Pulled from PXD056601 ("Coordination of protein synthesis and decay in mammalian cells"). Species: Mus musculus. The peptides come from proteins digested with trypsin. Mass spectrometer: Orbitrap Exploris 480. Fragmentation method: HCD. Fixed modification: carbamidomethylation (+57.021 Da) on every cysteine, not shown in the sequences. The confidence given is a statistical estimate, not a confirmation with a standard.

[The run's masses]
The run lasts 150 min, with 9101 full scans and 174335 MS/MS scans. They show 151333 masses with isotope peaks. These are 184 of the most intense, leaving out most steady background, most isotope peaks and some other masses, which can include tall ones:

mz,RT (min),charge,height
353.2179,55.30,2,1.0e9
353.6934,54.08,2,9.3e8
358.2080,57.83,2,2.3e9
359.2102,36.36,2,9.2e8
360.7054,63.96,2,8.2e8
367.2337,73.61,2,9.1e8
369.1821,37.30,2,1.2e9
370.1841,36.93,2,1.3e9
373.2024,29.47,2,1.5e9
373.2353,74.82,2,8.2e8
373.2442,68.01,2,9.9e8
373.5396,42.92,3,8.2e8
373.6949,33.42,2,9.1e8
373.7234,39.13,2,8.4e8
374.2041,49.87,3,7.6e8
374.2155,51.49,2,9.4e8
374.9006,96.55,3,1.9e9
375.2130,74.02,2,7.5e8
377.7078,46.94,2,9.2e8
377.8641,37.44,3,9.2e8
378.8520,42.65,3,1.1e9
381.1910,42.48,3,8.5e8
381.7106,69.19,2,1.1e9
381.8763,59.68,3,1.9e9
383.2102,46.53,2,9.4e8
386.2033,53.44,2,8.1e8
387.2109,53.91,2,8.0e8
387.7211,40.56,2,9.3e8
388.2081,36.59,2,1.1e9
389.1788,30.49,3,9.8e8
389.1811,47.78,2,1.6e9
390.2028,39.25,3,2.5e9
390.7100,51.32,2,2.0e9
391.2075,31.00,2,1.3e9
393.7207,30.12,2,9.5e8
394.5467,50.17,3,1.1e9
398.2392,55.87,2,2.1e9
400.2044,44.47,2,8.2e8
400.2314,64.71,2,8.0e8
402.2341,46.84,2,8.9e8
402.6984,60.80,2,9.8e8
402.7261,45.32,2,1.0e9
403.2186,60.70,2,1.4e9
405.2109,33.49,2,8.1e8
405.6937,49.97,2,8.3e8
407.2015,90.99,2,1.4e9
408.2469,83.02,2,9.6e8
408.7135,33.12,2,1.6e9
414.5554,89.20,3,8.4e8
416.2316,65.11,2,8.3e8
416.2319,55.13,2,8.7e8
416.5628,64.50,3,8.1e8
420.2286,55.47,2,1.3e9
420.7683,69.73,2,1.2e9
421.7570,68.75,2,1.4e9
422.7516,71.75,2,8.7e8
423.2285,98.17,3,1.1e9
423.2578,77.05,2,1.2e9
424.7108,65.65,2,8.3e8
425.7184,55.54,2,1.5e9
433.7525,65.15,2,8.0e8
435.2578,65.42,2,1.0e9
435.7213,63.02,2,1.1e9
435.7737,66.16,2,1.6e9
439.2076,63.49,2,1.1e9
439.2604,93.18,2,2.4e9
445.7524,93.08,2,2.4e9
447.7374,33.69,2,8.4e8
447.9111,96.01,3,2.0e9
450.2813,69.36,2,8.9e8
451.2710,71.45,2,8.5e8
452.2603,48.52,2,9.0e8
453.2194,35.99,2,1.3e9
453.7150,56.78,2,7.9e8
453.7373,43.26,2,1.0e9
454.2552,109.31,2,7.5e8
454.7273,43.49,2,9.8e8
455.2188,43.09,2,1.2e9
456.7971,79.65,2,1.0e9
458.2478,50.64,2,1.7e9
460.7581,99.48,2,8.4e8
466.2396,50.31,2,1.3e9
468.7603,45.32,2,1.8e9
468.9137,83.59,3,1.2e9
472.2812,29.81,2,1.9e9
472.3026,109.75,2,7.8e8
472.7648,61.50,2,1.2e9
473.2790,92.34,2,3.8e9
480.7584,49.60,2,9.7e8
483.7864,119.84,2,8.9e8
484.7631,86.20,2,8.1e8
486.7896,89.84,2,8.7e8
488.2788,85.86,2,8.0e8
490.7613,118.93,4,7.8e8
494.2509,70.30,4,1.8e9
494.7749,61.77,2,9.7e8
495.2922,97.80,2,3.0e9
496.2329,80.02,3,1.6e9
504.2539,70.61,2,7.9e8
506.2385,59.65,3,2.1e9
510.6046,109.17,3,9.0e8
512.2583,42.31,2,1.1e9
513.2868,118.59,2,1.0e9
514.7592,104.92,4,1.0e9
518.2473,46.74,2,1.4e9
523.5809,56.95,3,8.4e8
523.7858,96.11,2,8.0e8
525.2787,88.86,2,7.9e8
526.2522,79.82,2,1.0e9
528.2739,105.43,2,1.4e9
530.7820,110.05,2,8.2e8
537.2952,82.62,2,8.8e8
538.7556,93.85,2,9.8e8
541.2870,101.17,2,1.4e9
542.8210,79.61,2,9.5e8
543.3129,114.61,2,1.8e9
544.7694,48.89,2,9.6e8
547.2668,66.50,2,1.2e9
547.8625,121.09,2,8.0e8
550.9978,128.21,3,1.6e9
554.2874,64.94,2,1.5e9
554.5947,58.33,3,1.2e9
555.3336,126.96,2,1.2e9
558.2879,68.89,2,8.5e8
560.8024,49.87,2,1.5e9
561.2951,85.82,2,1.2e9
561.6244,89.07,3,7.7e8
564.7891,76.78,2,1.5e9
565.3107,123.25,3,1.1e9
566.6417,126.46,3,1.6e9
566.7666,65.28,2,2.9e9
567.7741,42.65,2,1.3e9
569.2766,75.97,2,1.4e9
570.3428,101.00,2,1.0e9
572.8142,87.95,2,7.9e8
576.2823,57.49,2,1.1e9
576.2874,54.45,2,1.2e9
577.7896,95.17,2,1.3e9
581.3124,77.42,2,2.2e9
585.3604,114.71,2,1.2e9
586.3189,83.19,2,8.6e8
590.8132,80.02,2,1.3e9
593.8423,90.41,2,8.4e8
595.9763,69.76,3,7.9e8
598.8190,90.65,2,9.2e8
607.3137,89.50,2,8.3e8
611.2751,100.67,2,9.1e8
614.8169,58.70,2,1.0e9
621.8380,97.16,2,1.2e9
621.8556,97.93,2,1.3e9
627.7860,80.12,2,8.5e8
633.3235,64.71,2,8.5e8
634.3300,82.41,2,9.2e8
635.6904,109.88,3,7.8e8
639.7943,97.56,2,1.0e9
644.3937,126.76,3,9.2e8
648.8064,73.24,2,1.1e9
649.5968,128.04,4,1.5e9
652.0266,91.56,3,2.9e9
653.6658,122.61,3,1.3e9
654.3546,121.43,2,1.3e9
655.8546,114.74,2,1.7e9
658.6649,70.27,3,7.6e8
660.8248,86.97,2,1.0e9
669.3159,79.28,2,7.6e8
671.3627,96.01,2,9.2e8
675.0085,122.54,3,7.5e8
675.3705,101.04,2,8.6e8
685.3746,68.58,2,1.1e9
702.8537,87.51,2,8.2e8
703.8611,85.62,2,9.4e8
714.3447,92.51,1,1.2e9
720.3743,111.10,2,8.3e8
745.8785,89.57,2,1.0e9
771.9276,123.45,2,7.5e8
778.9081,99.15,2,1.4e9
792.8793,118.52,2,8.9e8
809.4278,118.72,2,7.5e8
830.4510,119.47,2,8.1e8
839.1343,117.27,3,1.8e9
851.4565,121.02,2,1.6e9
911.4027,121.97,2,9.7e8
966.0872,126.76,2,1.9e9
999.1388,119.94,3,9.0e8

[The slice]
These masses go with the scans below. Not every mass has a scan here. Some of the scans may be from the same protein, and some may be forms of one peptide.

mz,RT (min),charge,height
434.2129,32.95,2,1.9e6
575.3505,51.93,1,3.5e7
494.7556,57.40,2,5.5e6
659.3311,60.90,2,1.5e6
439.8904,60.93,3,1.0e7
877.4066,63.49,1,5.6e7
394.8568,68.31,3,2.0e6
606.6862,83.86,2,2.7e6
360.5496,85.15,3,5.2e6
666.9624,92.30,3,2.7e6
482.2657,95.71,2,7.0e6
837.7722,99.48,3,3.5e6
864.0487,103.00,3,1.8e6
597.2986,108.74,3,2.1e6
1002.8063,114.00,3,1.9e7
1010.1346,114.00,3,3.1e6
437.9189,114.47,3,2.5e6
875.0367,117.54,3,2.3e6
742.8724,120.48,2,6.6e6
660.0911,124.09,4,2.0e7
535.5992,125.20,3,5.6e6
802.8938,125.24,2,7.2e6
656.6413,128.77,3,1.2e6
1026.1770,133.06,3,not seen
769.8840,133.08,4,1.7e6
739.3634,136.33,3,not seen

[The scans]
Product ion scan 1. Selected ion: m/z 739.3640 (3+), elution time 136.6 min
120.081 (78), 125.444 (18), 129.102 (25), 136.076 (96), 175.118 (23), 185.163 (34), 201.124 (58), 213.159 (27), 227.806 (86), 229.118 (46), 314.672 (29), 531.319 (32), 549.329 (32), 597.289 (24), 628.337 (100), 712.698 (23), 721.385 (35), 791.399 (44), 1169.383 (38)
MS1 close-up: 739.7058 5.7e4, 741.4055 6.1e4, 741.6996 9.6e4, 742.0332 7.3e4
Assigned peaks: no assignments
Assignment: unknown

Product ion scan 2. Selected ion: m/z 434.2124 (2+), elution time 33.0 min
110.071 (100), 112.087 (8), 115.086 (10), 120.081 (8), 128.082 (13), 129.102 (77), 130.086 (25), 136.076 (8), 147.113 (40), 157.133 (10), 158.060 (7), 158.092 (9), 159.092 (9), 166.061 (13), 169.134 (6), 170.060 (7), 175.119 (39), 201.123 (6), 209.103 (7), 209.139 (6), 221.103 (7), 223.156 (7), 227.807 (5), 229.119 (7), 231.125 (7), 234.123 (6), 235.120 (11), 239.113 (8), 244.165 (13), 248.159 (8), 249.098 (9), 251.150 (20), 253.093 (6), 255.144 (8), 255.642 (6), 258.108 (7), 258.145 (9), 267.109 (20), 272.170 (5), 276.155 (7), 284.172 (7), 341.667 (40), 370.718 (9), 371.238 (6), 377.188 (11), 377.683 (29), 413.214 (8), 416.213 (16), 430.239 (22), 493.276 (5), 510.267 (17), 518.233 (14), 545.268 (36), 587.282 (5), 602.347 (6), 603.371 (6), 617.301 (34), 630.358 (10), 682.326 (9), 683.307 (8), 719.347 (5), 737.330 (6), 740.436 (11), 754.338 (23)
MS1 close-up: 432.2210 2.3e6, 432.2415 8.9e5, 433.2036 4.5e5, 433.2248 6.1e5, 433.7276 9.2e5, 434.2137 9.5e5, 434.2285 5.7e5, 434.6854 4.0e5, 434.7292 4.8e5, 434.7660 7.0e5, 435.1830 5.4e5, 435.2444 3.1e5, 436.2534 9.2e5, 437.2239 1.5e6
Assigned peaks:
* 110.071 = immonium H
* 129.102 = y1-H2O
* 130.086 = y1-NH3
* 147.113 = y1
* 201.123 = a2
* 229.119 = b2
* 258.145 = y2-H2O
* 276.155 = y2
* 413.214 = y3
* 510.267 = y4
* 754.338 = y6
Assignment: LDEPHEK 99%

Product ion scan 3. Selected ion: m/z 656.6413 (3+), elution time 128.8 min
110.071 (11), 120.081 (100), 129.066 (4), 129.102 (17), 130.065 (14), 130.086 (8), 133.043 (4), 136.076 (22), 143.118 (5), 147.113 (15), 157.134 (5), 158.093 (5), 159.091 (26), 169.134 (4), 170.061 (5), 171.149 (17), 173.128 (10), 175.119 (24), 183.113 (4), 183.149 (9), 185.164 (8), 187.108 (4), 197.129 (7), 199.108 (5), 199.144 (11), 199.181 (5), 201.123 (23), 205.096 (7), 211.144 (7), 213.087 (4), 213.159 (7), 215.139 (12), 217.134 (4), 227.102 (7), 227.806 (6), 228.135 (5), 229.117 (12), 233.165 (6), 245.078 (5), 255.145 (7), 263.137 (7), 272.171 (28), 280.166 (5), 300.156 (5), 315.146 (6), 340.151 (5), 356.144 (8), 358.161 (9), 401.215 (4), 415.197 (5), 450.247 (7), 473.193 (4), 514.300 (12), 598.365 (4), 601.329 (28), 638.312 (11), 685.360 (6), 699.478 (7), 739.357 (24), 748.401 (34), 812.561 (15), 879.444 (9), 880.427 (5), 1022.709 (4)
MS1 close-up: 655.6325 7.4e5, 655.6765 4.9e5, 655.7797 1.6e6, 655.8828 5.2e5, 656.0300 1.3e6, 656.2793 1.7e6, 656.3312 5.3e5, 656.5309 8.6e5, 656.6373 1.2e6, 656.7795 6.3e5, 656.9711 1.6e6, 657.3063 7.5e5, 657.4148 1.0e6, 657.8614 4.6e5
Assigned peaks:
* 120.081 = immonium F
* 133.043 = immonium C(cam)
* 158.093 = y1-NH3
* 159.091 = immonium W
* 175.119 = y1
* 199.108 = internal EP-CO
* 201.123 = a2
* 227.102 = internal EP
* 229.117 = b2
* 255.145 = y2-NH3
* 272.171 = y2
* 315.146 = internal WQ
* 401.215 = y3
* 415.197 = b3
* 514.300 = y4
* 601.329 = y5
* 748.401 = y6
* 879.444 = y7
Assignment: DLWQTCGDLMFSLEPR 90%

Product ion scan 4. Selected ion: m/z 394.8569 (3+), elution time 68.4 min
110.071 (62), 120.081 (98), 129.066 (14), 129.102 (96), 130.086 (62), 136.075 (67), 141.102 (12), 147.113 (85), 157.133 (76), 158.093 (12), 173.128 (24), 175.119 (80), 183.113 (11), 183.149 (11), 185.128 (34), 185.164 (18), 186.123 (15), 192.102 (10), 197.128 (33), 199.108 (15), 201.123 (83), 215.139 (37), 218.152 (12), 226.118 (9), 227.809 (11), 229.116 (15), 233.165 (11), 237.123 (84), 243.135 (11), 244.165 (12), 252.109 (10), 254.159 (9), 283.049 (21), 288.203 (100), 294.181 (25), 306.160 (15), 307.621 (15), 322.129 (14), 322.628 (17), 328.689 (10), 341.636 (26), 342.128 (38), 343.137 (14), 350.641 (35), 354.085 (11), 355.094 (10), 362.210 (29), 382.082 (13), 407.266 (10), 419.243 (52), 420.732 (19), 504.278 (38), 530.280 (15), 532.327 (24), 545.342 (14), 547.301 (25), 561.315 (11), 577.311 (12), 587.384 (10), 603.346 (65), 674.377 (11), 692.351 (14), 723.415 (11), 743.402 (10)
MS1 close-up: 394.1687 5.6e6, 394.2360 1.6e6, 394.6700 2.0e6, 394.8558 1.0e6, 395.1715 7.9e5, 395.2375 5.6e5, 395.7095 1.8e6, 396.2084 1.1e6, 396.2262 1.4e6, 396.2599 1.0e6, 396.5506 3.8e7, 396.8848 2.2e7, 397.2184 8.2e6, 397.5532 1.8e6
Assigned peaks:
* 110.071 = immonium H
* 120.081 = immonium F
* 129.102 = y1-H2O
* 130.086 = y1-NH3
* 136.075 = immonium Y
* 147.113 = y1
* 237.123 = a2
* 294.181 = y2
* 692.351 = y5
Assignment: TYPEHNFFK 90%

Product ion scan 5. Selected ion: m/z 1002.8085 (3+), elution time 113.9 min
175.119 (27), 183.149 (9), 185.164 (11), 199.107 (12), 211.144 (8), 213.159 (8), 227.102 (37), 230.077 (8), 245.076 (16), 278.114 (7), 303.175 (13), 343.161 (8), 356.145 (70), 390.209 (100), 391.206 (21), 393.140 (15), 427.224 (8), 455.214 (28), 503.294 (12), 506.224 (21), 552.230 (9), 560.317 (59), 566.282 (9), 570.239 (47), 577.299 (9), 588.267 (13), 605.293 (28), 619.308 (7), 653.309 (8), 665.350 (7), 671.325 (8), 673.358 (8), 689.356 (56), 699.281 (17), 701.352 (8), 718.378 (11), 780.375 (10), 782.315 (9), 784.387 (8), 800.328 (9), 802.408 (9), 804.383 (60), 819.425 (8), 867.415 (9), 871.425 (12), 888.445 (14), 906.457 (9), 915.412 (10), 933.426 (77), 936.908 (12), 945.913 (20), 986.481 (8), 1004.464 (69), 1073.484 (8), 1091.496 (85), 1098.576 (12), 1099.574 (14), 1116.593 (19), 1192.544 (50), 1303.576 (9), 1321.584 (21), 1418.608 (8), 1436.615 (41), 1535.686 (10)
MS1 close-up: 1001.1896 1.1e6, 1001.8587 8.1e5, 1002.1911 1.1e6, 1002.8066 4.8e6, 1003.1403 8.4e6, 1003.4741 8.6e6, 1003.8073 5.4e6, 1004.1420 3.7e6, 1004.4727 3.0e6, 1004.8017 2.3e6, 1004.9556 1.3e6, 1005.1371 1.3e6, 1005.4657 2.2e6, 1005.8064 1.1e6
Assigned peaks:
* 175.119 = y1
* 183.149 = internal PL-CO
* 185.164 = a2
* 199.107 = internal PE-CO
* 211.144 = internal PL
* 213.159 = b2
* 227.102 = internal PE
* 230.077 = internal DN
* 245.076 = internal DE
* 278.114 = internal NY
* 303.175 = y2
* 343.161 = internal LDN
* 356.145 = internal PEE
* 390.209 = y3
* 393.140 = internal DNY
* 455.214 = internal PEEV
* 503.294 = y4
* 506.224 = internal LDNY
* 560.317 = y5
* 566.282 = internal PLPEE
* 570.239 = internal PEEVD
* 577.299 = a5
* 588.267 = b5-NH3
* 605.293 = b5
* 665.350 = internal PLPEEV
* 689.356 = y6
* 699.281 = internal PEEVDE
* 701.352 = b6-NH3
* 718.378 = b6
* 804.383 = y7
* 819.425 = b7
* 888.445 = b8-H2O
* 906.457 = b8
* 915.412 = y8-H2O
* 933.426 = y8
* 936.908 = y17-H2O++
* 945.913 = y17++
* 986.481 = b9-NH3
* 1004.464 = y9
* 1073.484 = y10-H2O
* 1091.496 = y10
* 1098.576 = b10-H2O
* 1099.574 = b10-NH3
* 1116.593 = b10
* 1192.544 = y11
* 1303.576 = y12-H2O
* 1321.584 = y12
* 1418.608 = y13-H2O
* 1436.615 = y13
* 1535.686 = y14
Assignment: VLDNYLTSPLPEEVDETSAEDEGISQR 99%

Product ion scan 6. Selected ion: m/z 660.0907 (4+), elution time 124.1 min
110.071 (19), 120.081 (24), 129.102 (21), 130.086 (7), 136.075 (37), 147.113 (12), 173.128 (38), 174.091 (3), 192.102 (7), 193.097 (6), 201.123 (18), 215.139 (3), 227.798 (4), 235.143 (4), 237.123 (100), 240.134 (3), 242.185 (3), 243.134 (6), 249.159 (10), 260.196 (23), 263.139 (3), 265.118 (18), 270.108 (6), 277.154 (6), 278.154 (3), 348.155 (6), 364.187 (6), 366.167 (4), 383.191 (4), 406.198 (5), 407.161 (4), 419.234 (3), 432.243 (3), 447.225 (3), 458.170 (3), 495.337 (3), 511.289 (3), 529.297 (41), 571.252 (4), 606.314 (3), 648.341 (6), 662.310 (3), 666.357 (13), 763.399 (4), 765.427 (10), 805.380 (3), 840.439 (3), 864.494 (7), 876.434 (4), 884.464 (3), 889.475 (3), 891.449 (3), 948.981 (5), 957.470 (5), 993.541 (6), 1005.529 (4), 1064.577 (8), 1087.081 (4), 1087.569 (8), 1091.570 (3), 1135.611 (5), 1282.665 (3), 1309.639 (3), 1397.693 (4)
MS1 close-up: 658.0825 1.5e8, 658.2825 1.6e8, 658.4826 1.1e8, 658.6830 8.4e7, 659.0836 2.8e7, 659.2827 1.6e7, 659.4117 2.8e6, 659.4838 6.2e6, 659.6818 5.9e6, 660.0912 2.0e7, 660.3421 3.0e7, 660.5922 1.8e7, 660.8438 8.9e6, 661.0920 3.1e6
Assigned peaks:
* 110.071 = immonium H
* 120.081 = immonium F
* 129.102 = y1-H2O
* 130.086 = y1-NH3
* 136.075 = immonium Y
* 147.113 = y1
* 173.128 = internal TV-CO
* 201.123 = internal TV
* 215.139 = internal LE-CO
* 235.143 = internal VY-CO
* 237.123 = a2
* 242.185 = y2-H2O
* 243.134 = internal LE
* 249.159 = internal YL-CO
* 260.196 = y2
* 263.139 = internal VY
* 265.118 = b2
* 270.108 = internal PGD
* 277.154 = internal YL
* 348.155 = b3-H2O
* 364.187 = internal YTV
* 366.167 = b3
* 383.191 = internal PGDL
* 406.198 = internal YLE
* 432.243 = y4
* 447.225 = b4-H2O
* 511.289 = y5-H2O
* 529.297 = y5
* 648.341 = y6-H2O
* 666.357 = y6
* 763.399 = y14++
* 765.427 = y7
* 864.494 = y8
* 884.464 = y16++
* 948.981 = y17++
* 993.541 = y9
* 1005.529 = y18++
* 1064.577 = y10
* 1087.081 = y19++
* 1135.611 = y11
* 1282.665 = y12
* 1397.693 = y13
Assignment: TYTVYLELEKDFAAEVVHPGDLK 99%

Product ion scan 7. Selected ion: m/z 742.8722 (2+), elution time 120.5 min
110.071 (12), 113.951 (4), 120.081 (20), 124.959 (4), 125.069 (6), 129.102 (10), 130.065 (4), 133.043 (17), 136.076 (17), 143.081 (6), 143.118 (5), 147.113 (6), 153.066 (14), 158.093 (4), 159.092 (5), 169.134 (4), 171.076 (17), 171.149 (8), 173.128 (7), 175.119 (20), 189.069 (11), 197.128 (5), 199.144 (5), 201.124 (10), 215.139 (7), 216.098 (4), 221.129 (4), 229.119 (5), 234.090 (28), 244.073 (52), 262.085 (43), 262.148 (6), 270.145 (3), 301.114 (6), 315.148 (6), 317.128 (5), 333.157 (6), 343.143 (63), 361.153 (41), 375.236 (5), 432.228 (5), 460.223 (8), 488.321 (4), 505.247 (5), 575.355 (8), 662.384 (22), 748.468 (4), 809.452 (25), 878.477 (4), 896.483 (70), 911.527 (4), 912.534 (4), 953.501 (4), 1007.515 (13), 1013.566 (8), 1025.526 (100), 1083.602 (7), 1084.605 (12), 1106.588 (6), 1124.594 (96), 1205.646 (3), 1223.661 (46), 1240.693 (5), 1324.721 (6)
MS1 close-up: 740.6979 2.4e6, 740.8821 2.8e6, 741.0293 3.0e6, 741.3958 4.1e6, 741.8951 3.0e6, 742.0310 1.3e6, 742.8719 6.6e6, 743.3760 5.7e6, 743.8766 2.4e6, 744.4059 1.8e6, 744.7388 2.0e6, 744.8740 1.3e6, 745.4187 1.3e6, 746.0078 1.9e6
Assigned peaks:
* 120.081 = immonium F
* 133.043 = a1
* 158.093 = y1-NH3
* 171.149 = internal VV-CO
* 173.128 = internal TV-CO
* 175.119 = y1
* 199.144 = internal VV
* 201.124 = internal TV
* 229.119 = internal VE
* 234.090 = a2
* 244.073 = b2-H2O
* 262.085 = b2
* 262.148 = y2
* 333.157 = a3
* 343.143 = b3-H2O
* 361.153 = b3
* 375.236 = y3
* 432.228 = a4
* 460.223 = b4
* 488.321 = y4
* 575.355 = y5
* 662.384 = y6
* 809.452 = y7
* 878.477 = y8-H2O
* 896.483 = y8
* 1007.515 = y9-H2O
* 1025.526 = y9
* 1106.588 = y10-H2O
* 1124.594 = y10
* 1205.646 = y11-H2O
* 1223.661 = y11
* 1324.721 = y12
Assignment: CTVVESFSSLLSR 99%

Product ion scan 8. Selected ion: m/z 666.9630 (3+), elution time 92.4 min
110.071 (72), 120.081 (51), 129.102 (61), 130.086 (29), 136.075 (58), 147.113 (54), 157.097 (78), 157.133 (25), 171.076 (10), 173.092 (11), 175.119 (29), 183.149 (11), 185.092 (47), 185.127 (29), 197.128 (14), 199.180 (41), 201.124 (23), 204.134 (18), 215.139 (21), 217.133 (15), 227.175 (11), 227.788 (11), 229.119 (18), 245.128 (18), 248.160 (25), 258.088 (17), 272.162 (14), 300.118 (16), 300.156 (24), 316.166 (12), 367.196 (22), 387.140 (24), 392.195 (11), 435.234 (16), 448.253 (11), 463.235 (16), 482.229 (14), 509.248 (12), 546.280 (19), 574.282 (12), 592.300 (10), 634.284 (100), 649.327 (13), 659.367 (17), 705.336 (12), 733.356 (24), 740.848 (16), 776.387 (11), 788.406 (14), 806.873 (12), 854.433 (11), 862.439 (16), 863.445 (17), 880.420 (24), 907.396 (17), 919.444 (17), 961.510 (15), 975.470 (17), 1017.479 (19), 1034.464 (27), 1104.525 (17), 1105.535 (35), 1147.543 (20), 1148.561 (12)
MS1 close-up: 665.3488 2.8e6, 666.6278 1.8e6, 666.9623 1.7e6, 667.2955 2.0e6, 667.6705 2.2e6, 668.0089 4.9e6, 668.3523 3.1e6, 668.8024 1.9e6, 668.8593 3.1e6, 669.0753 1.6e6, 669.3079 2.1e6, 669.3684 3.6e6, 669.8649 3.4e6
Assigned peaks:
* 110.071 = immonium H
* 120.081 = immonium F
* 129.102 = y1-H2O
* 130.086 = y1-NH3
* 147.113 = y1
* 157.097 = a2
* 185.092 = b2
* 248.160 = y2
* 300.118 = internal PSD
* 509.248 = y8++
* 634.284 = y5
* 705.336 = y12++
* 733.356 = y6
* 740.848 = y13++
* 880.420 = y7
* 907.396 = y16++
* 1017.479 = y8
Assignment: SPSDMATSGFHFVPCETK as its M+1 isotope 99%

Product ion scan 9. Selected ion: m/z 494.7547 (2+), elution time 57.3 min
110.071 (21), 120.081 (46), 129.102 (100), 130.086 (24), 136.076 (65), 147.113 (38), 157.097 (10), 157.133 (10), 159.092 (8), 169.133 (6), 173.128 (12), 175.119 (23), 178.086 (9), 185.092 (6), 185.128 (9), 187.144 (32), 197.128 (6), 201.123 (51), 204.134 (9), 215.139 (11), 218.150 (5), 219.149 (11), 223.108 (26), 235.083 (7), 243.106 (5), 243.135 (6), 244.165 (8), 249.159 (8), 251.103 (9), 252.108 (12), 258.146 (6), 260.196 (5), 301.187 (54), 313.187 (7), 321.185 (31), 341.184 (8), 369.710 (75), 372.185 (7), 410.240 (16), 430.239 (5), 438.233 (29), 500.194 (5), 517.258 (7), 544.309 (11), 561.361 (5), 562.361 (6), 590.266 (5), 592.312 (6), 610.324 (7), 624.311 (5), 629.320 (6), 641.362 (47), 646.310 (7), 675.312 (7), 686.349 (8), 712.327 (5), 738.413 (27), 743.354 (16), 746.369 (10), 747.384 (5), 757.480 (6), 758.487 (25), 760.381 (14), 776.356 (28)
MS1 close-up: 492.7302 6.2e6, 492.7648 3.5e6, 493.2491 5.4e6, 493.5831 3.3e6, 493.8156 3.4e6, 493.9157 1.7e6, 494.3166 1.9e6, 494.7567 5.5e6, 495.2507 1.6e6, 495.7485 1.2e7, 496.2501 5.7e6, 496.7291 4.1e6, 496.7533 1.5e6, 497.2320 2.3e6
Assigned peaks:
* 129.102 = y1-H2O
* 130.086 = y1-NH3
* 136.076 = immonium Y
* 147.113 = y1
* 204.134 = y2
* 223.108 = a2
* 251.103 = b2
* 301.187 = y3
* 321.185 = y7++
* 341.184 = internal PSGV
* 369.710 = y8++
* 438.233 = internal PPSGV
* 544.309 = y6
* 641.362 = y7
* 738.413 = y8
Assignment: YSPPSGVPGK 90%

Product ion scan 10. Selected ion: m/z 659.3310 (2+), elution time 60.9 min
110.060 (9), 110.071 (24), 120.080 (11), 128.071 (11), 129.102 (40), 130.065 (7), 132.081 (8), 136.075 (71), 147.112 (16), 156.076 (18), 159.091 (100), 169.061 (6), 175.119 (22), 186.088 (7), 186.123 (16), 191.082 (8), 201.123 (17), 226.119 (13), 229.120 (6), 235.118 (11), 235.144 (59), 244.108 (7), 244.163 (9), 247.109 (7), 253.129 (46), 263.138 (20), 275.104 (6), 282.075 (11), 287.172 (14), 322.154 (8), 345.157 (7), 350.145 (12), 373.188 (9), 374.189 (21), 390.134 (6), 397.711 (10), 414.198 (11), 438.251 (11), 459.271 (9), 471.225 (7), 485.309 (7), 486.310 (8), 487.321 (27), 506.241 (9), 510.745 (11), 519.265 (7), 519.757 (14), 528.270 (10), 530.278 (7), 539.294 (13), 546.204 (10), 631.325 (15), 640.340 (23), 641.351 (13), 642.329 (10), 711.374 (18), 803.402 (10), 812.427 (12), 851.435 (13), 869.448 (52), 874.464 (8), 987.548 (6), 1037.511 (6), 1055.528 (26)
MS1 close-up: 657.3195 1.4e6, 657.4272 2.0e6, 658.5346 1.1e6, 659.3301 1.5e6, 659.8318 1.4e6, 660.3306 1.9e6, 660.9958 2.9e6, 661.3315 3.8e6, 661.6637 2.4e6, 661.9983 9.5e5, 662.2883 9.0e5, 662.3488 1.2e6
Assigned peaks:
* 110.071 = immonium H
* 136.075 = immonium Y
* 156.076 = y1
* 159.091 = immonium W
* 186.123 = internal GK
* 235.118 = y2-H2O
* 235.144 = a2
* 244.108 = internal WG
* 253.129 = y2
* 263.138 = b2
* 287.172 = internal TGK
* 345.157 = internal WGT
* 397.711 = y8-H2O++
* 438.251 = y4
* 506.241 = b4
* 519.265 = y10-H2O++
* 519.757 = y10-NH3++
* 528.270 = y10++
* 539.294 = y5
* 640.340 = y6
* 711.374 = y7
* 812.427 = y8
* 851.435 = y9-H2O
* 869.448 = y9
* 1037.511 = y10-H2O
* 1055.528 = y10
Assignment: VYWGTATTGKPH 99%

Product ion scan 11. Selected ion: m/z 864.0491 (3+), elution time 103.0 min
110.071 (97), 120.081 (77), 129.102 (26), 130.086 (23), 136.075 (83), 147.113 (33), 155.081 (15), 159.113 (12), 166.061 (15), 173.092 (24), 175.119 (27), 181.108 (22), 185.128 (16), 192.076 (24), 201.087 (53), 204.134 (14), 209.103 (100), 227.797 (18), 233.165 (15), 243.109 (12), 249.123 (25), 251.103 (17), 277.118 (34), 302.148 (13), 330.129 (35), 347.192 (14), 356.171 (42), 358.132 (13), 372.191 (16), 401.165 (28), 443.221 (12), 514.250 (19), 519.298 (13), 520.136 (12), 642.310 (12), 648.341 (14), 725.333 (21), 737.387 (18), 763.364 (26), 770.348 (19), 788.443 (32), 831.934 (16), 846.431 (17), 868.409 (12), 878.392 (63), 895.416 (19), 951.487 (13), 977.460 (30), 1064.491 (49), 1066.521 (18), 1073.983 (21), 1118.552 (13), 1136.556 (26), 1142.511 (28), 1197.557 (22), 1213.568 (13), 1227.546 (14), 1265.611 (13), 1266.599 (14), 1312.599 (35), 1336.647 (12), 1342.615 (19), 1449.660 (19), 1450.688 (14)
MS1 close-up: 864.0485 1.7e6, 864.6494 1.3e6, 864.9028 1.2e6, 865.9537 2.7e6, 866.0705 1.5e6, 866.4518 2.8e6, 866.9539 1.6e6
Assigned peaks:
* 120.081 = immonium F
* 129.102 = y1-H2O
* 130.086 = y1-NH3
* 136.075 = immonium Y
* 147.113 = y1
* 173.092 = a2
* 201.087 = b2
* 330.129 = b3
* 401.165 = b4
* 514.250 = b5
* 519.298 = y4
* 520.136 = internal DDEC
* 642.310 = b6
* 648.341 = y5
* 763.364 = y6
* 878.392 = y7
* 977.460 = y8
* 1064.491 = y9
* 1227.546 = y10
Assignment: AEEALQNQDFTDYSVDDECLVK as its M+1 isotope 95%

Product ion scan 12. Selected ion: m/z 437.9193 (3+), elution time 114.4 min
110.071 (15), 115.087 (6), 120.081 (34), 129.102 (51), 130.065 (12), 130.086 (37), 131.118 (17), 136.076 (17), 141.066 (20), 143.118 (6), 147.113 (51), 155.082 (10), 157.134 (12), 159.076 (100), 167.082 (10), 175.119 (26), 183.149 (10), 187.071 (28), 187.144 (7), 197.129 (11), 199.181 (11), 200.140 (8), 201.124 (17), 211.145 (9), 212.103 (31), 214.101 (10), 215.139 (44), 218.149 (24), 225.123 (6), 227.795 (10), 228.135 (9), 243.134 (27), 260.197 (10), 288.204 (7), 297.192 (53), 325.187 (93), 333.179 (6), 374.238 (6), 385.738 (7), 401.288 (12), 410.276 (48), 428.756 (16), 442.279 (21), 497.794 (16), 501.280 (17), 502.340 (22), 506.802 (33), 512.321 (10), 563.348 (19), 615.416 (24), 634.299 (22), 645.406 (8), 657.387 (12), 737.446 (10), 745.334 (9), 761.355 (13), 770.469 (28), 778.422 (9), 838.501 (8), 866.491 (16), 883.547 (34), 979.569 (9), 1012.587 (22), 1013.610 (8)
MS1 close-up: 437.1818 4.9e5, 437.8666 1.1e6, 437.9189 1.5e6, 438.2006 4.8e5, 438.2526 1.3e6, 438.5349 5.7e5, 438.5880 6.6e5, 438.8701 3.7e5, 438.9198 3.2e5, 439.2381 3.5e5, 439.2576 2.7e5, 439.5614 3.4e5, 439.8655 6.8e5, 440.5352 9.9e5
Assigned peaks:
* 129.102 = y1-H2O
* 130.086 = y1-NH3
* 147.113 = y1
* 159.076 = a2
* 187.071 = b2
* 200.140 = y2-H2O
* 201.124 = y2-NH3
* 218.149 = y2
* 385.738 = y6++
* 442.279 = y7++
* 497.794 = y8-H2O++
* 501.280 = y4
* 506.802 = y8++
* 512.321 = internal ELLR
* 563.348 = y9++
* 657.387 = y5
* 770.469 = y6
* 883.547 = y7
* 1012.587 = y8
Assignment: DALELLRPWAK 99%

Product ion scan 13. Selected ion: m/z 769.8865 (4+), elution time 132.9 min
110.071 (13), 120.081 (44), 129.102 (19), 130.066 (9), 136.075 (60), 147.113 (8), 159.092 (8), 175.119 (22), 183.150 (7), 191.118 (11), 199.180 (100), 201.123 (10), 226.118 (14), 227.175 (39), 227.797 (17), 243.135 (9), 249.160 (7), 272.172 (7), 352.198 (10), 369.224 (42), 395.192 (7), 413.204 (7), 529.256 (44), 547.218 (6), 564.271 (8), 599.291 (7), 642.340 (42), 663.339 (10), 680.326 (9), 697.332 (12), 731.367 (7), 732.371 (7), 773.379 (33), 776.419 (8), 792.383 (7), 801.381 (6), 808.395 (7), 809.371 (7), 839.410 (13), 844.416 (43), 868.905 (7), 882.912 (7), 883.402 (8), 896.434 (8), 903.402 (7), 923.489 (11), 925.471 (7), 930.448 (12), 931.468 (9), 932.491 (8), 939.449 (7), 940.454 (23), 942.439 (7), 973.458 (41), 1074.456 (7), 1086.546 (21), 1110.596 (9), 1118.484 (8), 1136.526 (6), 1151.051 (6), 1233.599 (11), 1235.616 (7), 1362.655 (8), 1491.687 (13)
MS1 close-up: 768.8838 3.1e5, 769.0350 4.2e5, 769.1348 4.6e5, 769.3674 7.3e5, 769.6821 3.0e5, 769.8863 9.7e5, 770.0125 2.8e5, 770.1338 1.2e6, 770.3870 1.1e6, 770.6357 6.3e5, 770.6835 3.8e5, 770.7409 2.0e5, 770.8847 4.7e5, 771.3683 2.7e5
Assigned peaks:
* 110.071 = immonium H
* 120.081 = immonium F
* 136.075 = immonium Y
* 175.119 = y1
* 199.180 = a2
* 227.175 = b2
* 243.135 = internal IE
* 272.172 = y2
* 352.198 = y3-NH3
* 369.224 = y3
* 529.256 = y4
* 642.340 = y5
* 773.379 = y6
* 776.419 = b7
* 844.416 = y7
* 896.434 = y23+++
* 973.458 = y8
* 1086.546 = y9
* 1151.051 = y19++
* 1362.655 = y11
* 1491.687 = y12
Assignment: LLYGTEVHTDTNKIEEFLEAMLCPPR 99%

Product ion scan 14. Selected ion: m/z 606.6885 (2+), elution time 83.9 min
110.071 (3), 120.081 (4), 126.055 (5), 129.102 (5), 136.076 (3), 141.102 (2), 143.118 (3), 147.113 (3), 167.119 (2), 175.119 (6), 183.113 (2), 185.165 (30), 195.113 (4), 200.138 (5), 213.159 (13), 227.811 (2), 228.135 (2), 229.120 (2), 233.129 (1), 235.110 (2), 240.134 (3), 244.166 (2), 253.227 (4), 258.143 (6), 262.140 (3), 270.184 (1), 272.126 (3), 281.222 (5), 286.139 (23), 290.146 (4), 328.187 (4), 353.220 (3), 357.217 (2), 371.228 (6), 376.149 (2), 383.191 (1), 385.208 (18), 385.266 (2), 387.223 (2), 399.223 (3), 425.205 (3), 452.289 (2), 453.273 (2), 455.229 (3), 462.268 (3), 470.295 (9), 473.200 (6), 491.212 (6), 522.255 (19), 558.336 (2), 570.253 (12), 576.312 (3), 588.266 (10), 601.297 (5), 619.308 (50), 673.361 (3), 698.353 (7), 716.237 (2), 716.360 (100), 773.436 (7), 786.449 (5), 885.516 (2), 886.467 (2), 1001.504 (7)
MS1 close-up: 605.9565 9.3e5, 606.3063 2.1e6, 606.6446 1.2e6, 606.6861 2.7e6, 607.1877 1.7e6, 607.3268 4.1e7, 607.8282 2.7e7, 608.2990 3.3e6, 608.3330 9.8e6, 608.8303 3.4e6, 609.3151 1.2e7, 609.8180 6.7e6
Assigned peaks: no assignments
Assignment: no peptide assigned

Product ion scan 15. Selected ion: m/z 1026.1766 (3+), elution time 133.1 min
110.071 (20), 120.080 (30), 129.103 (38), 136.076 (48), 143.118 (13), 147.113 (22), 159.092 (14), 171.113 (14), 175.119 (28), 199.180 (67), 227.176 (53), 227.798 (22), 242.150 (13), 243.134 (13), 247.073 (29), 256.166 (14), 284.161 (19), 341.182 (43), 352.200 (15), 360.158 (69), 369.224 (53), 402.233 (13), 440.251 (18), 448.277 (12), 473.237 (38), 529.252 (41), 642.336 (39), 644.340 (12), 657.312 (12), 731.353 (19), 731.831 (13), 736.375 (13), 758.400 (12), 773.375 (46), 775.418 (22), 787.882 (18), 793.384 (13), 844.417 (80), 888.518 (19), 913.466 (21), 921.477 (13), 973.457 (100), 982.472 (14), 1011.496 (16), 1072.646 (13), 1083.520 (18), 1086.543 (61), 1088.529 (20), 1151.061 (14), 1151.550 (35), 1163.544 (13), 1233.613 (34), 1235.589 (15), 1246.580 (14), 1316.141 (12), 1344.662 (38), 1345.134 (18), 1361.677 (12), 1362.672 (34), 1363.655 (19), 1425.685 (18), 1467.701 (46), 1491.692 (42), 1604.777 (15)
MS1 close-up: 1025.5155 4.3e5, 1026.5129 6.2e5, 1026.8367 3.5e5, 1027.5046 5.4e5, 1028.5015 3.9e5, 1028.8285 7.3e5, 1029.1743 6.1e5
The same neutral mass as scan 13, at another charge and at about the same time. Recurring here: that scan's y5, y6, y7, y8, y9, y11, y12 and y19++.
Assigned peaks:
* 110.071 = immonium H
* 120.080 = immonium F
* 136.076 = immonium Y
* 175.119 = y1
* 199.180 = a2
* 227.176 = b2
* 243.134 = internal IE
* 352.200 = y3-NH3
* 369.224 = y3
* 529.252 = y4
* 642.336 = y5
* 758.400 = b7-H2O
* 773.375 = y6
* 844.417 = y7
* 913.466 = b8
* 973.457 = y8
* 1086.543 = y9
* 1151.061 = y19++
* 1233.613 = y10
* 1344.662 = b12
* 1362.672 = y11
* 1425.685 = y24++
* 1491.692 = y12
* 1604.777 = y13
Assignment: LLYGTEVHTDTNKIEEFLEAMLCPPR 99%

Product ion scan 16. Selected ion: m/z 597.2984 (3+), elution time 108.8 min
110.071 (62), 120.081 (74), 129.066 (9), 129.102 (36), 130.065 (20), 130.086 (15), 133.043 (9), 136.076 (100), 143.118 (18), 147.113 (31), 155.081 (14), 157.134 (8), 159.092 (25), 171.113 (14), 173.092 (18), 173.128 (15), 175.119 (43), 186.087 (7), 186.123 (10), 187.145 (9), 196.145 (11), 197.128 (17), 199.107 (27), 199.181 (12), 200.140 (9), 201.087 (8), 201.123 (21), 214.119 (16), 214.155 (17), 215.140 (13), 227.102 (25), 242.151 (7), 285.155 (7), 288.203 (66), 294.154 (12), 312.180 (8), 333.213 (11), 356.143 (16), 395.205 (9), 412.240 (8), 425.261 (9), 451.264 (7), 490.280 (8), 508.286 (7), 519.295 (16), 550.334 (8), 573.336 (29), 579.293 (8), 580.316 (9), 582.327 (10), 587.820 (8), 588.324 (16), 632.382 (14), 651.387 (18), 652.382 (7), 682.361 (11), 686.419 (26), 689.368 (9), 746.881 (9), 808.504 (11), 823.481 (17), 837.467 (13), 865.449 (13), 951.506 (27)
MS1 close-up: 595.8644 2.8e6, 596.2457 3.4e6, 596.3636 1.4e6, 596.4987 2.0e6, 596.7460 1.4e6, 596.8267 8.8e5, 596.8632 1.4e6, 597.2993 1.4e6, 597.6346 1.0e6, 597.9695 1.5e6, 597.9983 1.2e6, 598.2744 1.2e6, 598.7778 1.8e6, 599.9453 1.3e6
Assigned peaks:
* 110.071 = immonium H
* 159.092 = immonium W
* 173.092 = a2
* 175.119 = y1
* 201.087 = b2
* 288.203 = y2
* 356.143 = internal PEE
* 412.240 = y7++
* 573.336 = y5
* 682.361 = y12++
* 686.419 = y6
* 746.881 = y13++
* 823.481 = y7
Assignment: EAPEEAGPWHLGIDLR 99%

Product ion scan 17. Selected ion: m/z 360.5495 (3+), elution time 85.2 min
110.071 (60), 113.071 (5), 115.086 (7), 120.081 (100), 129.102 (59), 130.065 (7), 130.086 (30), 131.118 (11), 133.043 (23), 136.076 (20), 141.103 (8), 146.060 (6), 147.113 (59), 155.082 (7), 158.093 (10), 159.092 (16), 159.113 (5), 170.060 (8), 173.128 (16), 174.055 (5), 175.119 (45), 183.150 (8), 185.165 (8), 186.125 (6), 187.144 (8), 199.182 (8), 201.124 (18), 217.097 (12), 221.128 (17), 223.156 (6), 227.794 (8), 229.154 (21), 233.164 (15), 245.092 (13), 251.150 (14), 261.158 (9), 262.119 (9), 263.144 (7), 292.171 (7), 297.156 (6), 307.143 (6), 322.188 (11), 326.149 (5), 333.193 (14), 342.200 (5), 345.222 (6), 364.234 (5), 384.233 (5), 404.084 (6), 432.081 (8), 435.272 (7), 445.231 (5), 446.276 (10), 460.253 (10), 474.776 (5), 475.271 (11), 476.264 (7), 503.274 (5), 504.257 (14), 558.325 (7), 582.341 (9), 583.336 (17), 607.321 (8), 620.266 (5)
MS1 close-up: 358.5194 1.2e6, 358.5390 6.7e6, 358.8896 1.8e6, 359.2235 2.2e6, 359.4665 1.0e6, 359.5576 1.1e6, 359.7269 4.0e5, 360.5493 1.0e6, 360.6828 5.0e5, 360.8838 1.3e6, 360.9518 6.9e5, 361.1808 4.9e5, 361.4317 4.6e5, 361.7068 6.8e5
Assigned peaks:
* 110.071 = immonium H
* 129.102 = y1-H2O
* 130.086 = y1-NH3
* 147.113 = y1
* 159.092 = immonium W
* 292.171 = y4++
* 322.188 = internal ALH
* 333.193 = y2
* 364.234 = internal LHL
* 384.233 = y6++
* 435.272 = internal ALHL
* 446.276 = y3
* 475.271 = y8-NH3++
* 583.336 = y4
Assignment: IQAALHLWK 99%

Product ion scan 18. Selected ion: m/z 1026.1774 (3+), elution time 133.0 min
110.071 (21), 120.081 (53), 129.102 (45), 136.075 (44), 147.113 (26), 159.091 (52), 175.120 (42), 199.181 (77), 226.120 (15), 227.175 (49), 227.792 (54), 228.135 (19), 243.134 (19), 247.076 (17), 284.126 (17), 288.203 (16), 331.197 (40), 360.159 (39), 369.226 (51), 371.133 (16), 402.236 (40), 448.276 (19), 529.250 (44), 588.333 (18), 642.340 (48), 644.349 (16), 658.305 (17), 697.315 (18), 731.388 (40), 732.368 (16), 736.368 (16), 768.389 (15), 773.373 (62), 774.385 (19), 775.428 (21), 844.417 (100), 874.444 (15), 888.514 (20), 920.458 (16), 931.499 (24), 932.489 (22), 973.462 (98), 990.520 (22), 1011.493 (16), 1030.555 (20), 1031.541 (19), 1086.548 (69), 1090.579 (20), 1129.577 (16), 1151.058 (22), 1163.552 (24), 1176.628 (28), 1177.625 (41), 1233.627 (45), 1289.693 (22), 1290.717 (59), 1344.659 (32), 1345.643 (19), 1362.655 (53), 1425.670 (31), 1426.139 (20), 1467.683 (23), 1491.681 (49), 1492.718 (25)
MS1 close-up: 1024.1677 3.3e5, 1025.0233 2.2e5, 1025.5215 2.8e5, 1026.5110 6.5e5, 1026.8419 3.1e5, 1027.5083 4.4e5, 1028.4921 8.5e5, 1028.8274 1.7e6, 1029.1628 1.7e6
The same precursor as scan 15 and at about the same time. Shared peaks include scan 15's y7, y8, y9, y10, y11, y12, y19++ and y24++.
Assigned peaks:
* 110.071 = immonium H
* 120.081 = immonium F
* 136.075 = immonium Y
* 175.120 = y1
* 199.181 = a2
* 227.175 = b2
* 243.134 = internal IE
* 369.226 = y3
* 529.250 = y4
* 642.340 = y5
* 773.373 = y6
* 844.417 = y7
* 973.462 = y8
* 1086.548 = y9
* 1151.058 = y19++
* 1233.627 = y10
* 1344.659 = b12
* 1345.643 = y11-NH3
* 1362.655 = y11
* 1425.670 = y24++
* 1491.681 = y12
Assignment: LLYGTEVHTDTNKIEEFLEAMLCPPR 99%

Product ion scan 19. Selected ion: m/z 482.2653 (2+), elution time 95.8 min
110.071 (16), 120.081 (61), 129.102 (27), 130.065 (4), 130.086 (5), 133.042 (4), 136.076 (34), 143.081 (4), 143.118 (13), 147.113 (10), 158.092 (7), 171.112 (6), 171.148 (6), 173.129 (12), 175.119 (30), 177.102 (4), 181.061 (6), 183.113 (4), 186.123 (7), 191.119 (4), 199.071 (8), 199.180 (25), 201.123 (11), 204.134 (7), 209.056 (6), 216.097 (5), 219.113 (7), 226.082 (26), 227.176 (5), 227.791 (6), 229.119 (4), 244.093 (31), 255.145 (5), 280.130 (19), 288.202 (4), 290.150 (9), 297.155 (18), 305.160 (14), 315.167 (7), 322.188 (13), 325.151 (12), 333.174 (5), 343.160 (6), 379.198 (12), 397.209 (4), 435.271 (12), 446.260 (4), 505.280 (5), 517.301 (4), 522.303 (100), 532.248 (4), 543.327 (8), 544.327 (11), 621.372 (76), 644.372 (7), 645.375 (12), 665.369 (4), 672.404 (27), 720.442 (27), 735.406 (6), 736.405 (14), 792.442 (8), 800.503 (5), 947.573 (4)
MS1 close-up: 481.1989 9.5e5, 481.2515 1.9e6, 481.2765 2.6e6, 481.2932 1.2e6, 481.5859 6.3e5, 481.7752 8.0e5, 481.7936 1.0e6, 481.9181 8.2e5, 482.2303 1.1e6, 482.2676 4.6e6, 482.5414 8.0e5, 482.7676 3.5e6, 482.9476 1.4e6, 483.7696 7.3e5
Assigned peaks:
* 120.081 = immonium F
* 158.092 = y1-NH3
* 173.129 = internal SL-CO
* 175.119 = y1
* 183.113 = internal SL-H2O
* 201.123 = internal SL
* 216.097 = a2
* 226.082 = b2-H2O
* 244.093 = b2
* 305.160 = y2-NH3
* 315.167 = a3
* 322.188 = y2
* 325.151 = b3-H2O
* 343.160 = b3
* 435.271 = y3
* 505.280 = y4-NH3
* 522.303 = y4
* 621.372 = y5
* 720.442 = y6
Assignment: ENVVSLFR 99%
Looks chimeric with: IIAFALEGK, 2+, precursor 481.29. Ions: y1 147.113, y2 204.134, b2 227.176, y3 333.174, y4 446.260, y5 517.301, y7 735.406

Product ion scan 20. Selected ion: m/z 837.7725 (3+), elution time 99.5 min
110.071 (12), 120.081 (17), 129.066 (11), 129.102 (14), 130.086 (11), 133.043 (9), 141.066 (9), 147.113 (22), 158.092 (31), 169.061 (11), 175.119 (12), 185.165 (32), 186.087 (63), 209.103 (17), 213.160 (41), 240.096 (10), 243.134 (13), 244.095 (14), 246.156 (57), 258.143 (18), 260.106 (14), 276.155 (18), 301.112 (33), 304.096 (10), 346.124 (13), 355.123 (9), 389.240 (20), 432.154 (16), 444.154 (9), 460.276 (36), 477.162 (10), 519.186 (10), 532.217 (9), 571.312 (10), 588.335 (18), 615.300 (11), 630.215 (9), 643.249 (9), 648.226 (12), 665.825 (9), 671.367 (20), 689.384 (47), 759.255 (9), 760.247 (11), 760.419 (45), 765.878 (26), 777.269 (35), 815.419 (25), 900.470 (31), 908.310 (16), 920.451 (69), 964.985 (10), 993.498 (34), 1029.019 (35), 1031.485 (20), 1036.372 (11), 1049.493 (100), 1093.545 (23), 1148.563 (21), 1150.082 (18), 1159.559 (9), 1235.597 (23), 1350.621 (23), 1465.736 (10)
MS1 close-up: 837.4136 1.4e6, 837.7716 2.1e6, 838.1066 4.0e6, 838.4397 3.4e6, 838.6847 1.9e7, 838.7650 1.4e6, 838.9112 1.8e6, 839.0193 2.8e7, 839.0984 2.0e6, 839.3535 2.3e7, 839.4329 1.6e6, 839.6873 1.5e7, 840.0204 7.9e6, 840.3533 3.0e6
Assigned peaks:
* 158.092 = y1-NH3
* 175.119 = y1
* 185.165 = a2
* 213.160 = b2
* 244.095 = internal GEG
* 246.156 = y2
* 615.300 = y12++
* 665.825 = y13++
* 671.367 = y6
* 765.878 = y15++
* 815.419 = y16++
* 900.470 = y18++
* 964.985 = y19++
* 993.498 = y20++
* 1029.019 = y21++
* 1031.485 = y10
* 1093.545 = y22++
* 1150.082 = y23++
Assignment: VLLEAGEGLVTVTPTTGSDGRPDAR 99%

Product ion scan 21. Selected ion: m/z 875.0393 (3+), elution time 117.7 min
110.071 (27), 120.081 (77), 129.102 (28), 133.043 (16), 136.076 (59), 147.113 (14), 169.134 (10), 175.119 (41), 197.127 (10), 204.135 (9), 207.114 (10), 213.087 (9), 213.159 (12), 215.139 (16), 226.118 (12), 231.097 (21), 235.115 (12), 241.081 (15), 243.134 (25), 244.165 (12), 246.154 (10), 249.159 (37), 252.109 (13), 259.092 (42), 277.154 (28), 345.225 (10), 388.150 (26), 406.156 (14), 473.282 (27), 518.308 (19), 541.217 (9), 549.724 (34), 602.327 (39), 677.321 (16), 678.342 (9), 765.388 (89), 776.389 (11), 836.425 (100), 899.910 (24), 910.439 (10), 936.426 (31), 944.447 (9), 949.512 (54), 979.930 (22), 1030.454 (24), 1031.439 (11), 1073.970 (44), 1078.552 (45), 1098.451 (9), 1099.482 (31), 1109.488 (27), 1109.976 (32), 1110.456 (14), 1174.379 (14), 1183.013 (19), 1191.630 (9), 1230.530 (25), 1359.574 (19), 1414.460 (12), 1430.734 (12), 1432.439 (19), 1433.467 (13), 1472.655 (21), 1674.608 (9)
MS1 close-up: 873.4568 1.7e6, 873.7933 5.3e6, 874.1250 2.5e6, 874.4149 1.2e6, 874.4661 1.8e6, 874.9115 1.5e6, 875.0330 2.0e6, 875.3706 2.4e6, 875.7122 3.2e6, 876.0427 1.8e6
Assigned peaks:
* 120.081 = immonium F
* 133.043 = immonium C(cam)
* 136.076 = immonium Y
* 175.119 = y1
* 213.087 = internal PD
* 215.139 = internal EI-CO
* 231.097 = a2
* 241.081 = b2-H2O
* 243.134 = internal EI
* 246.154 = y2
* 259.092 = b2
* 345.225 = y3
* 388.150 = b3-H2O
* 406.156 = b3
* 473.282 = y4
* 602.327 = y5
* 765.388 = y6
* 836.425 = y7
* 899.910 = y15++
* 949.512 = y8
* 979.930 = y16++
* 1030.454 = y17++
* 1073.970 = y18++
* 1078.552 = y9
* 1109.488 = y19++
* 1174.379 = b10
* 1183.013 = y20++
* 1191.630 = y10
* 1414.460 = b12-H2O
* 1674.608 = b14
Assignment: EEFASTCPDDEEIELAYEQVAR + a sodium ion in place of a proton (+21.982 Da) (site open) 90%

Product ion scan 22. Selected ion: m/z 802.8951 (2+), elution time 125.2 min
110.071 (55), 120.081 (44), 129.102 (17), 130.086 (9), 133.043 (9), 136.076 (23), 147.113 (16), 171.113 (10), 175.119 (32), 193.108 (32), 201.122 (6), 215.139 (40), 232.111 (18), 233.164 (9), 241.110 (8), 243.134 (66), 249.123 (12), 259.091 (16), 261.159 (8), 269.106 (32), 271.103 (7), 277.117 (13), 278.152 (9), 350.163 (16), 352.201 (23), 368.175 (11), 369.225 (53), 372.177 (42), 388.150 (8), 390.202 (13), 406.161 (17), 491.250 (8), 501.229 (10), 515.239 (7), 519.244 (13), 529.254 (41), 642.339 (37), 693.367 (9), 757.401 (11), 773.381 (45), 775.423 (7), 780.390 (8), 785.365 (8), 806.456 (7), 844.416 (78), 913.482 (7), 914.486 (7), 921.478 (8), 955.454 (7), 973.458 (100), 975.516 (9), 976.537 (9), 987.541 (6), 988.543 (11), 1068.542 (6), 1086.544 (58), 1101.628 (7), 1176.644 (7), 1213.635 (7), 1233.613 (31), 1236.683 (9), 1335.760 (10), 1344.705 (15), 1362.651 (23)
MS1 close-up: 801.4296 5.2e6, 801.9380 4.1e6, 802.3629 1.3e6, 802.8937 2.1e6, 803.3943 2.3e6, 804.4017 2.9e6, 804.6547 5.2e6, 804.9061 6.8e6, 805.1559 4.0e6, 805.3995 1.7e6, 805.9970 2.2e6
Relative to scan 15, this peptide measures about 1471.73 Da lighter. The peaks in common include scan 15's y4, y5, y6, y7, y8, y9, y10 and y11.
Assigned peaks:
* 120.081 = immonium F
* 133.043 = immonium C(cam)
* 175.119 = y1
* 215.139 = a2
* 233.164 = internal FL-CO
* 243.134 = b2
* 249.123 = internal EF-CO
* 259.091 = internal EE
* 261.159 = internal FL
* 277.117 = internal EF
* 352.201 = y3-NH3
* 369.225 = y3
* 372.177 = b3
* 388.150 = internal EEF-H2O
* 390.202 = internal EFL
* 406.161 = internal EEF
* 491.250 = a4
* 501.229 = b4-H2O
* 519.244 = b4
* 529.254 = y4
* 642.339 = y5
* 773.381 = y6
* 844.416 = y7
* 955.454 = y8-H2O
* 973.458 = y8
* 1068.542 = y9-H2O
* 1086.544 = y9
* 1233.613 = y10
* 1362.651 = y11
Assignment: IEEFLEAMLCPPR 99%

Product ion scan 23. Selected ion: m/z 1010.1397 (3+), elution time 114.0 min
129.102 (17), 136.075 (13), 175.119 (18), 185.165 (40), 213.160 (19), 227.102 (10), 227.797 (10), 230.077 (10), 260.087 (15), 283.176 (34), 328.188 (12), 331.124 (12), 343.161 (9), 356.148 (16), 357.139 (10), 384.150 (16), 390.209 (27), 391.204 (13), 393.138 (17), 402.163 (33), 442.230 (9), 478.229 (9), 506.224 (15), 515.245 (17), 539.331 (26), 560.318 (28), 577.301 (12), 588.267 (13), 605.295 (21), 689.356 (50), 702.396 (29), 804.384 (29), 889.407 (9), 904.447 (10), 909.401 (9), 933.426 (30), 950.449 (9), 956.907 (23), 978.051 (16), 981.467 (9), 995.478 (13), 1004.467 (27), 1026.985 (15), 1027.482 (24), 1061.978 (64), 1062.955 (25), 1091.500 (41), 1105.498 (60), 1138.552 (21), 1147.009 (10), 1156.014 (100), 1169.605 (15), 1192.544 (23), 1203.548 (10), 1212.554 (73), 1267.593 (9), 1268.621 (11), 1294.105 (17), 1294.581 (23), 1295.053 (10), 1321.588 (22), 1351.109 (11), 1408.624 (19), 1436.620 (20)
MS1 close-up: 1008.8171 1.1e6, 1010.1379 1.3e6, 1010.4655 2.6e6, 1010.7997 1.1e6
Compared with scan 5, this peptide measures about 21.99 Da heavier. Recurring here: that scan's y6, y7, y8, y9, y10, y11, y12 and y13. Shifted by that mass, divided by the ion's charge: scan 5's y17++ to 956.907.
Assigned peaks:
* 136.075 = immonium Y
* 175.119 = y1
* 185.165 = a2
* 213.160 = b2
* 230.077 = internal DN
* 328.188 = b3
* 343.161 = internal LDN
* 390.209 = y3
* 393.138 = internal DNY
* 442.230 = b4
* 506.224 = internal LDNY
* 560.318 = y5
* 577.301 = a5
* 588.267 = b5-NH3
* 605.295 = b5
* 689.356 = y6
* 804.384 = y7
* 933.426 = y8
* 956.907 = y17++
* 1004.467 = y9
* 1061.978 = y19++
* 1091.500 = y10
* 1105.498 = y20++
* 1147.009 = y21-H2O++
* 1156.014 = y21++
* 1192.544 = y11
* 1203.548 = y22-H2O++
* 1212.554 = y22++
* 1321.588 = y12
* 1351.109 = y24++
* 1408.624 = y25++
* 1436.620 = y13
Assignment: VLDNYLTSPLPEEVDETSAEDEGISQR + a sodium ion in place of a proton (+21.982 Da) (site open) 90%

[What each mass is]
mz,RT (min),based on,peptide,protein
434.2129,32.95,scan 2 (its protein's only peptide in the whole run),LDEPHEK,Rasa2 (rests on one peptide)
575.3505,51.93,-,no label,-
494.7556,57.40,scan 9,YSPPSGVPGK,Ttc39b
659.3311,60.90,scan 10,VYWGTATTGKPH,Yars1
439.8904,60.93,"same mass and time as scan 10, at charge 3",VYWGTATTGKPH,Yars1
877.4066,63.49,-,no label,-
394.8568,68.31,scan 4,TYPEHNFFK,Evi5
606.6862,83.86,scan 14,no label,-
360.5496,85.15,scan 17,IQAALHLWK,Ttc39b
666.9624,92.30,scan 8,SPSDMATSGFHFVPCETK as its M+1 isotope,Ttc39b
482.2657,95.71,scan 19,ENVVSLFR,Ttc39b
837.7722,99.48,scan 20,VLLEAGEGLVTVTPTTGSDGRPDAR,Dpp3
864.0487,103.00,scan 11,AEEALQNQDFTDYSVDDECLVK as its M+1 isotope,Ttc39b
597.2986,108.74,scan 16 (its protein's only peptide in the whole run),EAPEEAGPWHLGIDLR,Tspyl1 (rests on one peptide)
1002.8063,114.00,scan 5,VLDNYLTSPLPEEVDETSAEDEGISQR,Clic1
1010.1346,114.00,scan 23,VLDNYLTSPLPEEVDETSAEDEGISQR with a sodium ion in place of a proton (+21.982 Da); the site is not settled,Clic1
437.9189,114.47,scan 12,DALELLRPWAK,Ttc39b
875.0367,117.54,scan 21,EEFASTCPDDEEIELAYEQVAR with a sodium ion in place of a proton (+21.982 Da) (unlocalised),Clic1
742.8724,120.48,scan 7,CTVVESFSSLLSR,Ttc39b
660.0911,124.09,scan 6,TYTVYLELEKDFAAEVVHPGDLK,Yars1
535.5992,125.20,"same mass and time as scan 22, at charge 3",IEEFLEAMLCPPR,Clic1
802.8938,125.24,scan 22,IEEFLEAMLCPPR,Clic1
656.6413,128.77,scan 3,DLWQTCGDLMFSLEPR,Dpp3
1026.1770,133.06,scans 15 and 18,LLYGTEVHTDTNKIEEFLEAMLCPPR,Clic1
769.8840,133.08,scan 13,LLYGTEVHTDTNKIEEFLEAMLCPPR,Clic1
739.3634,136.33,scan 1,no label,-

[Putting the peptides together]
- Scans 3 and 20: 2 peptides of Dipeptidyl peptidase 3 (Dpp3, Q99KK7). These scans cover residues 142-157 and 578-602 of its 738 residues.
- Scans 5, 13, 15, 18, 21, 22 and 23: 4 peptides of Chloride intracellular channel protein 1 (Clic1, Q9Z1Q5). These scans cover residues 67-92, 139-165 and 217-238 of its 241 residues.
- Scans 6 and 10: 2 peptides of Tyrosine--tRNA ligase, cytoplasmic (Yars1, Q91WQ3). These scans cover residues 38-49 and 288-310 of its 528 residues.
- Scans 7, 8, 9, 11, 12, 17 and 19: 7 peptides of Tetratricopeptide repeat protein 39B (Ttc39b, Q8BYY4). These scans cover residues 27-44, 88-98, 145-157, 424-431, 458-467, 502-523 and 604-612 of its 617 residues.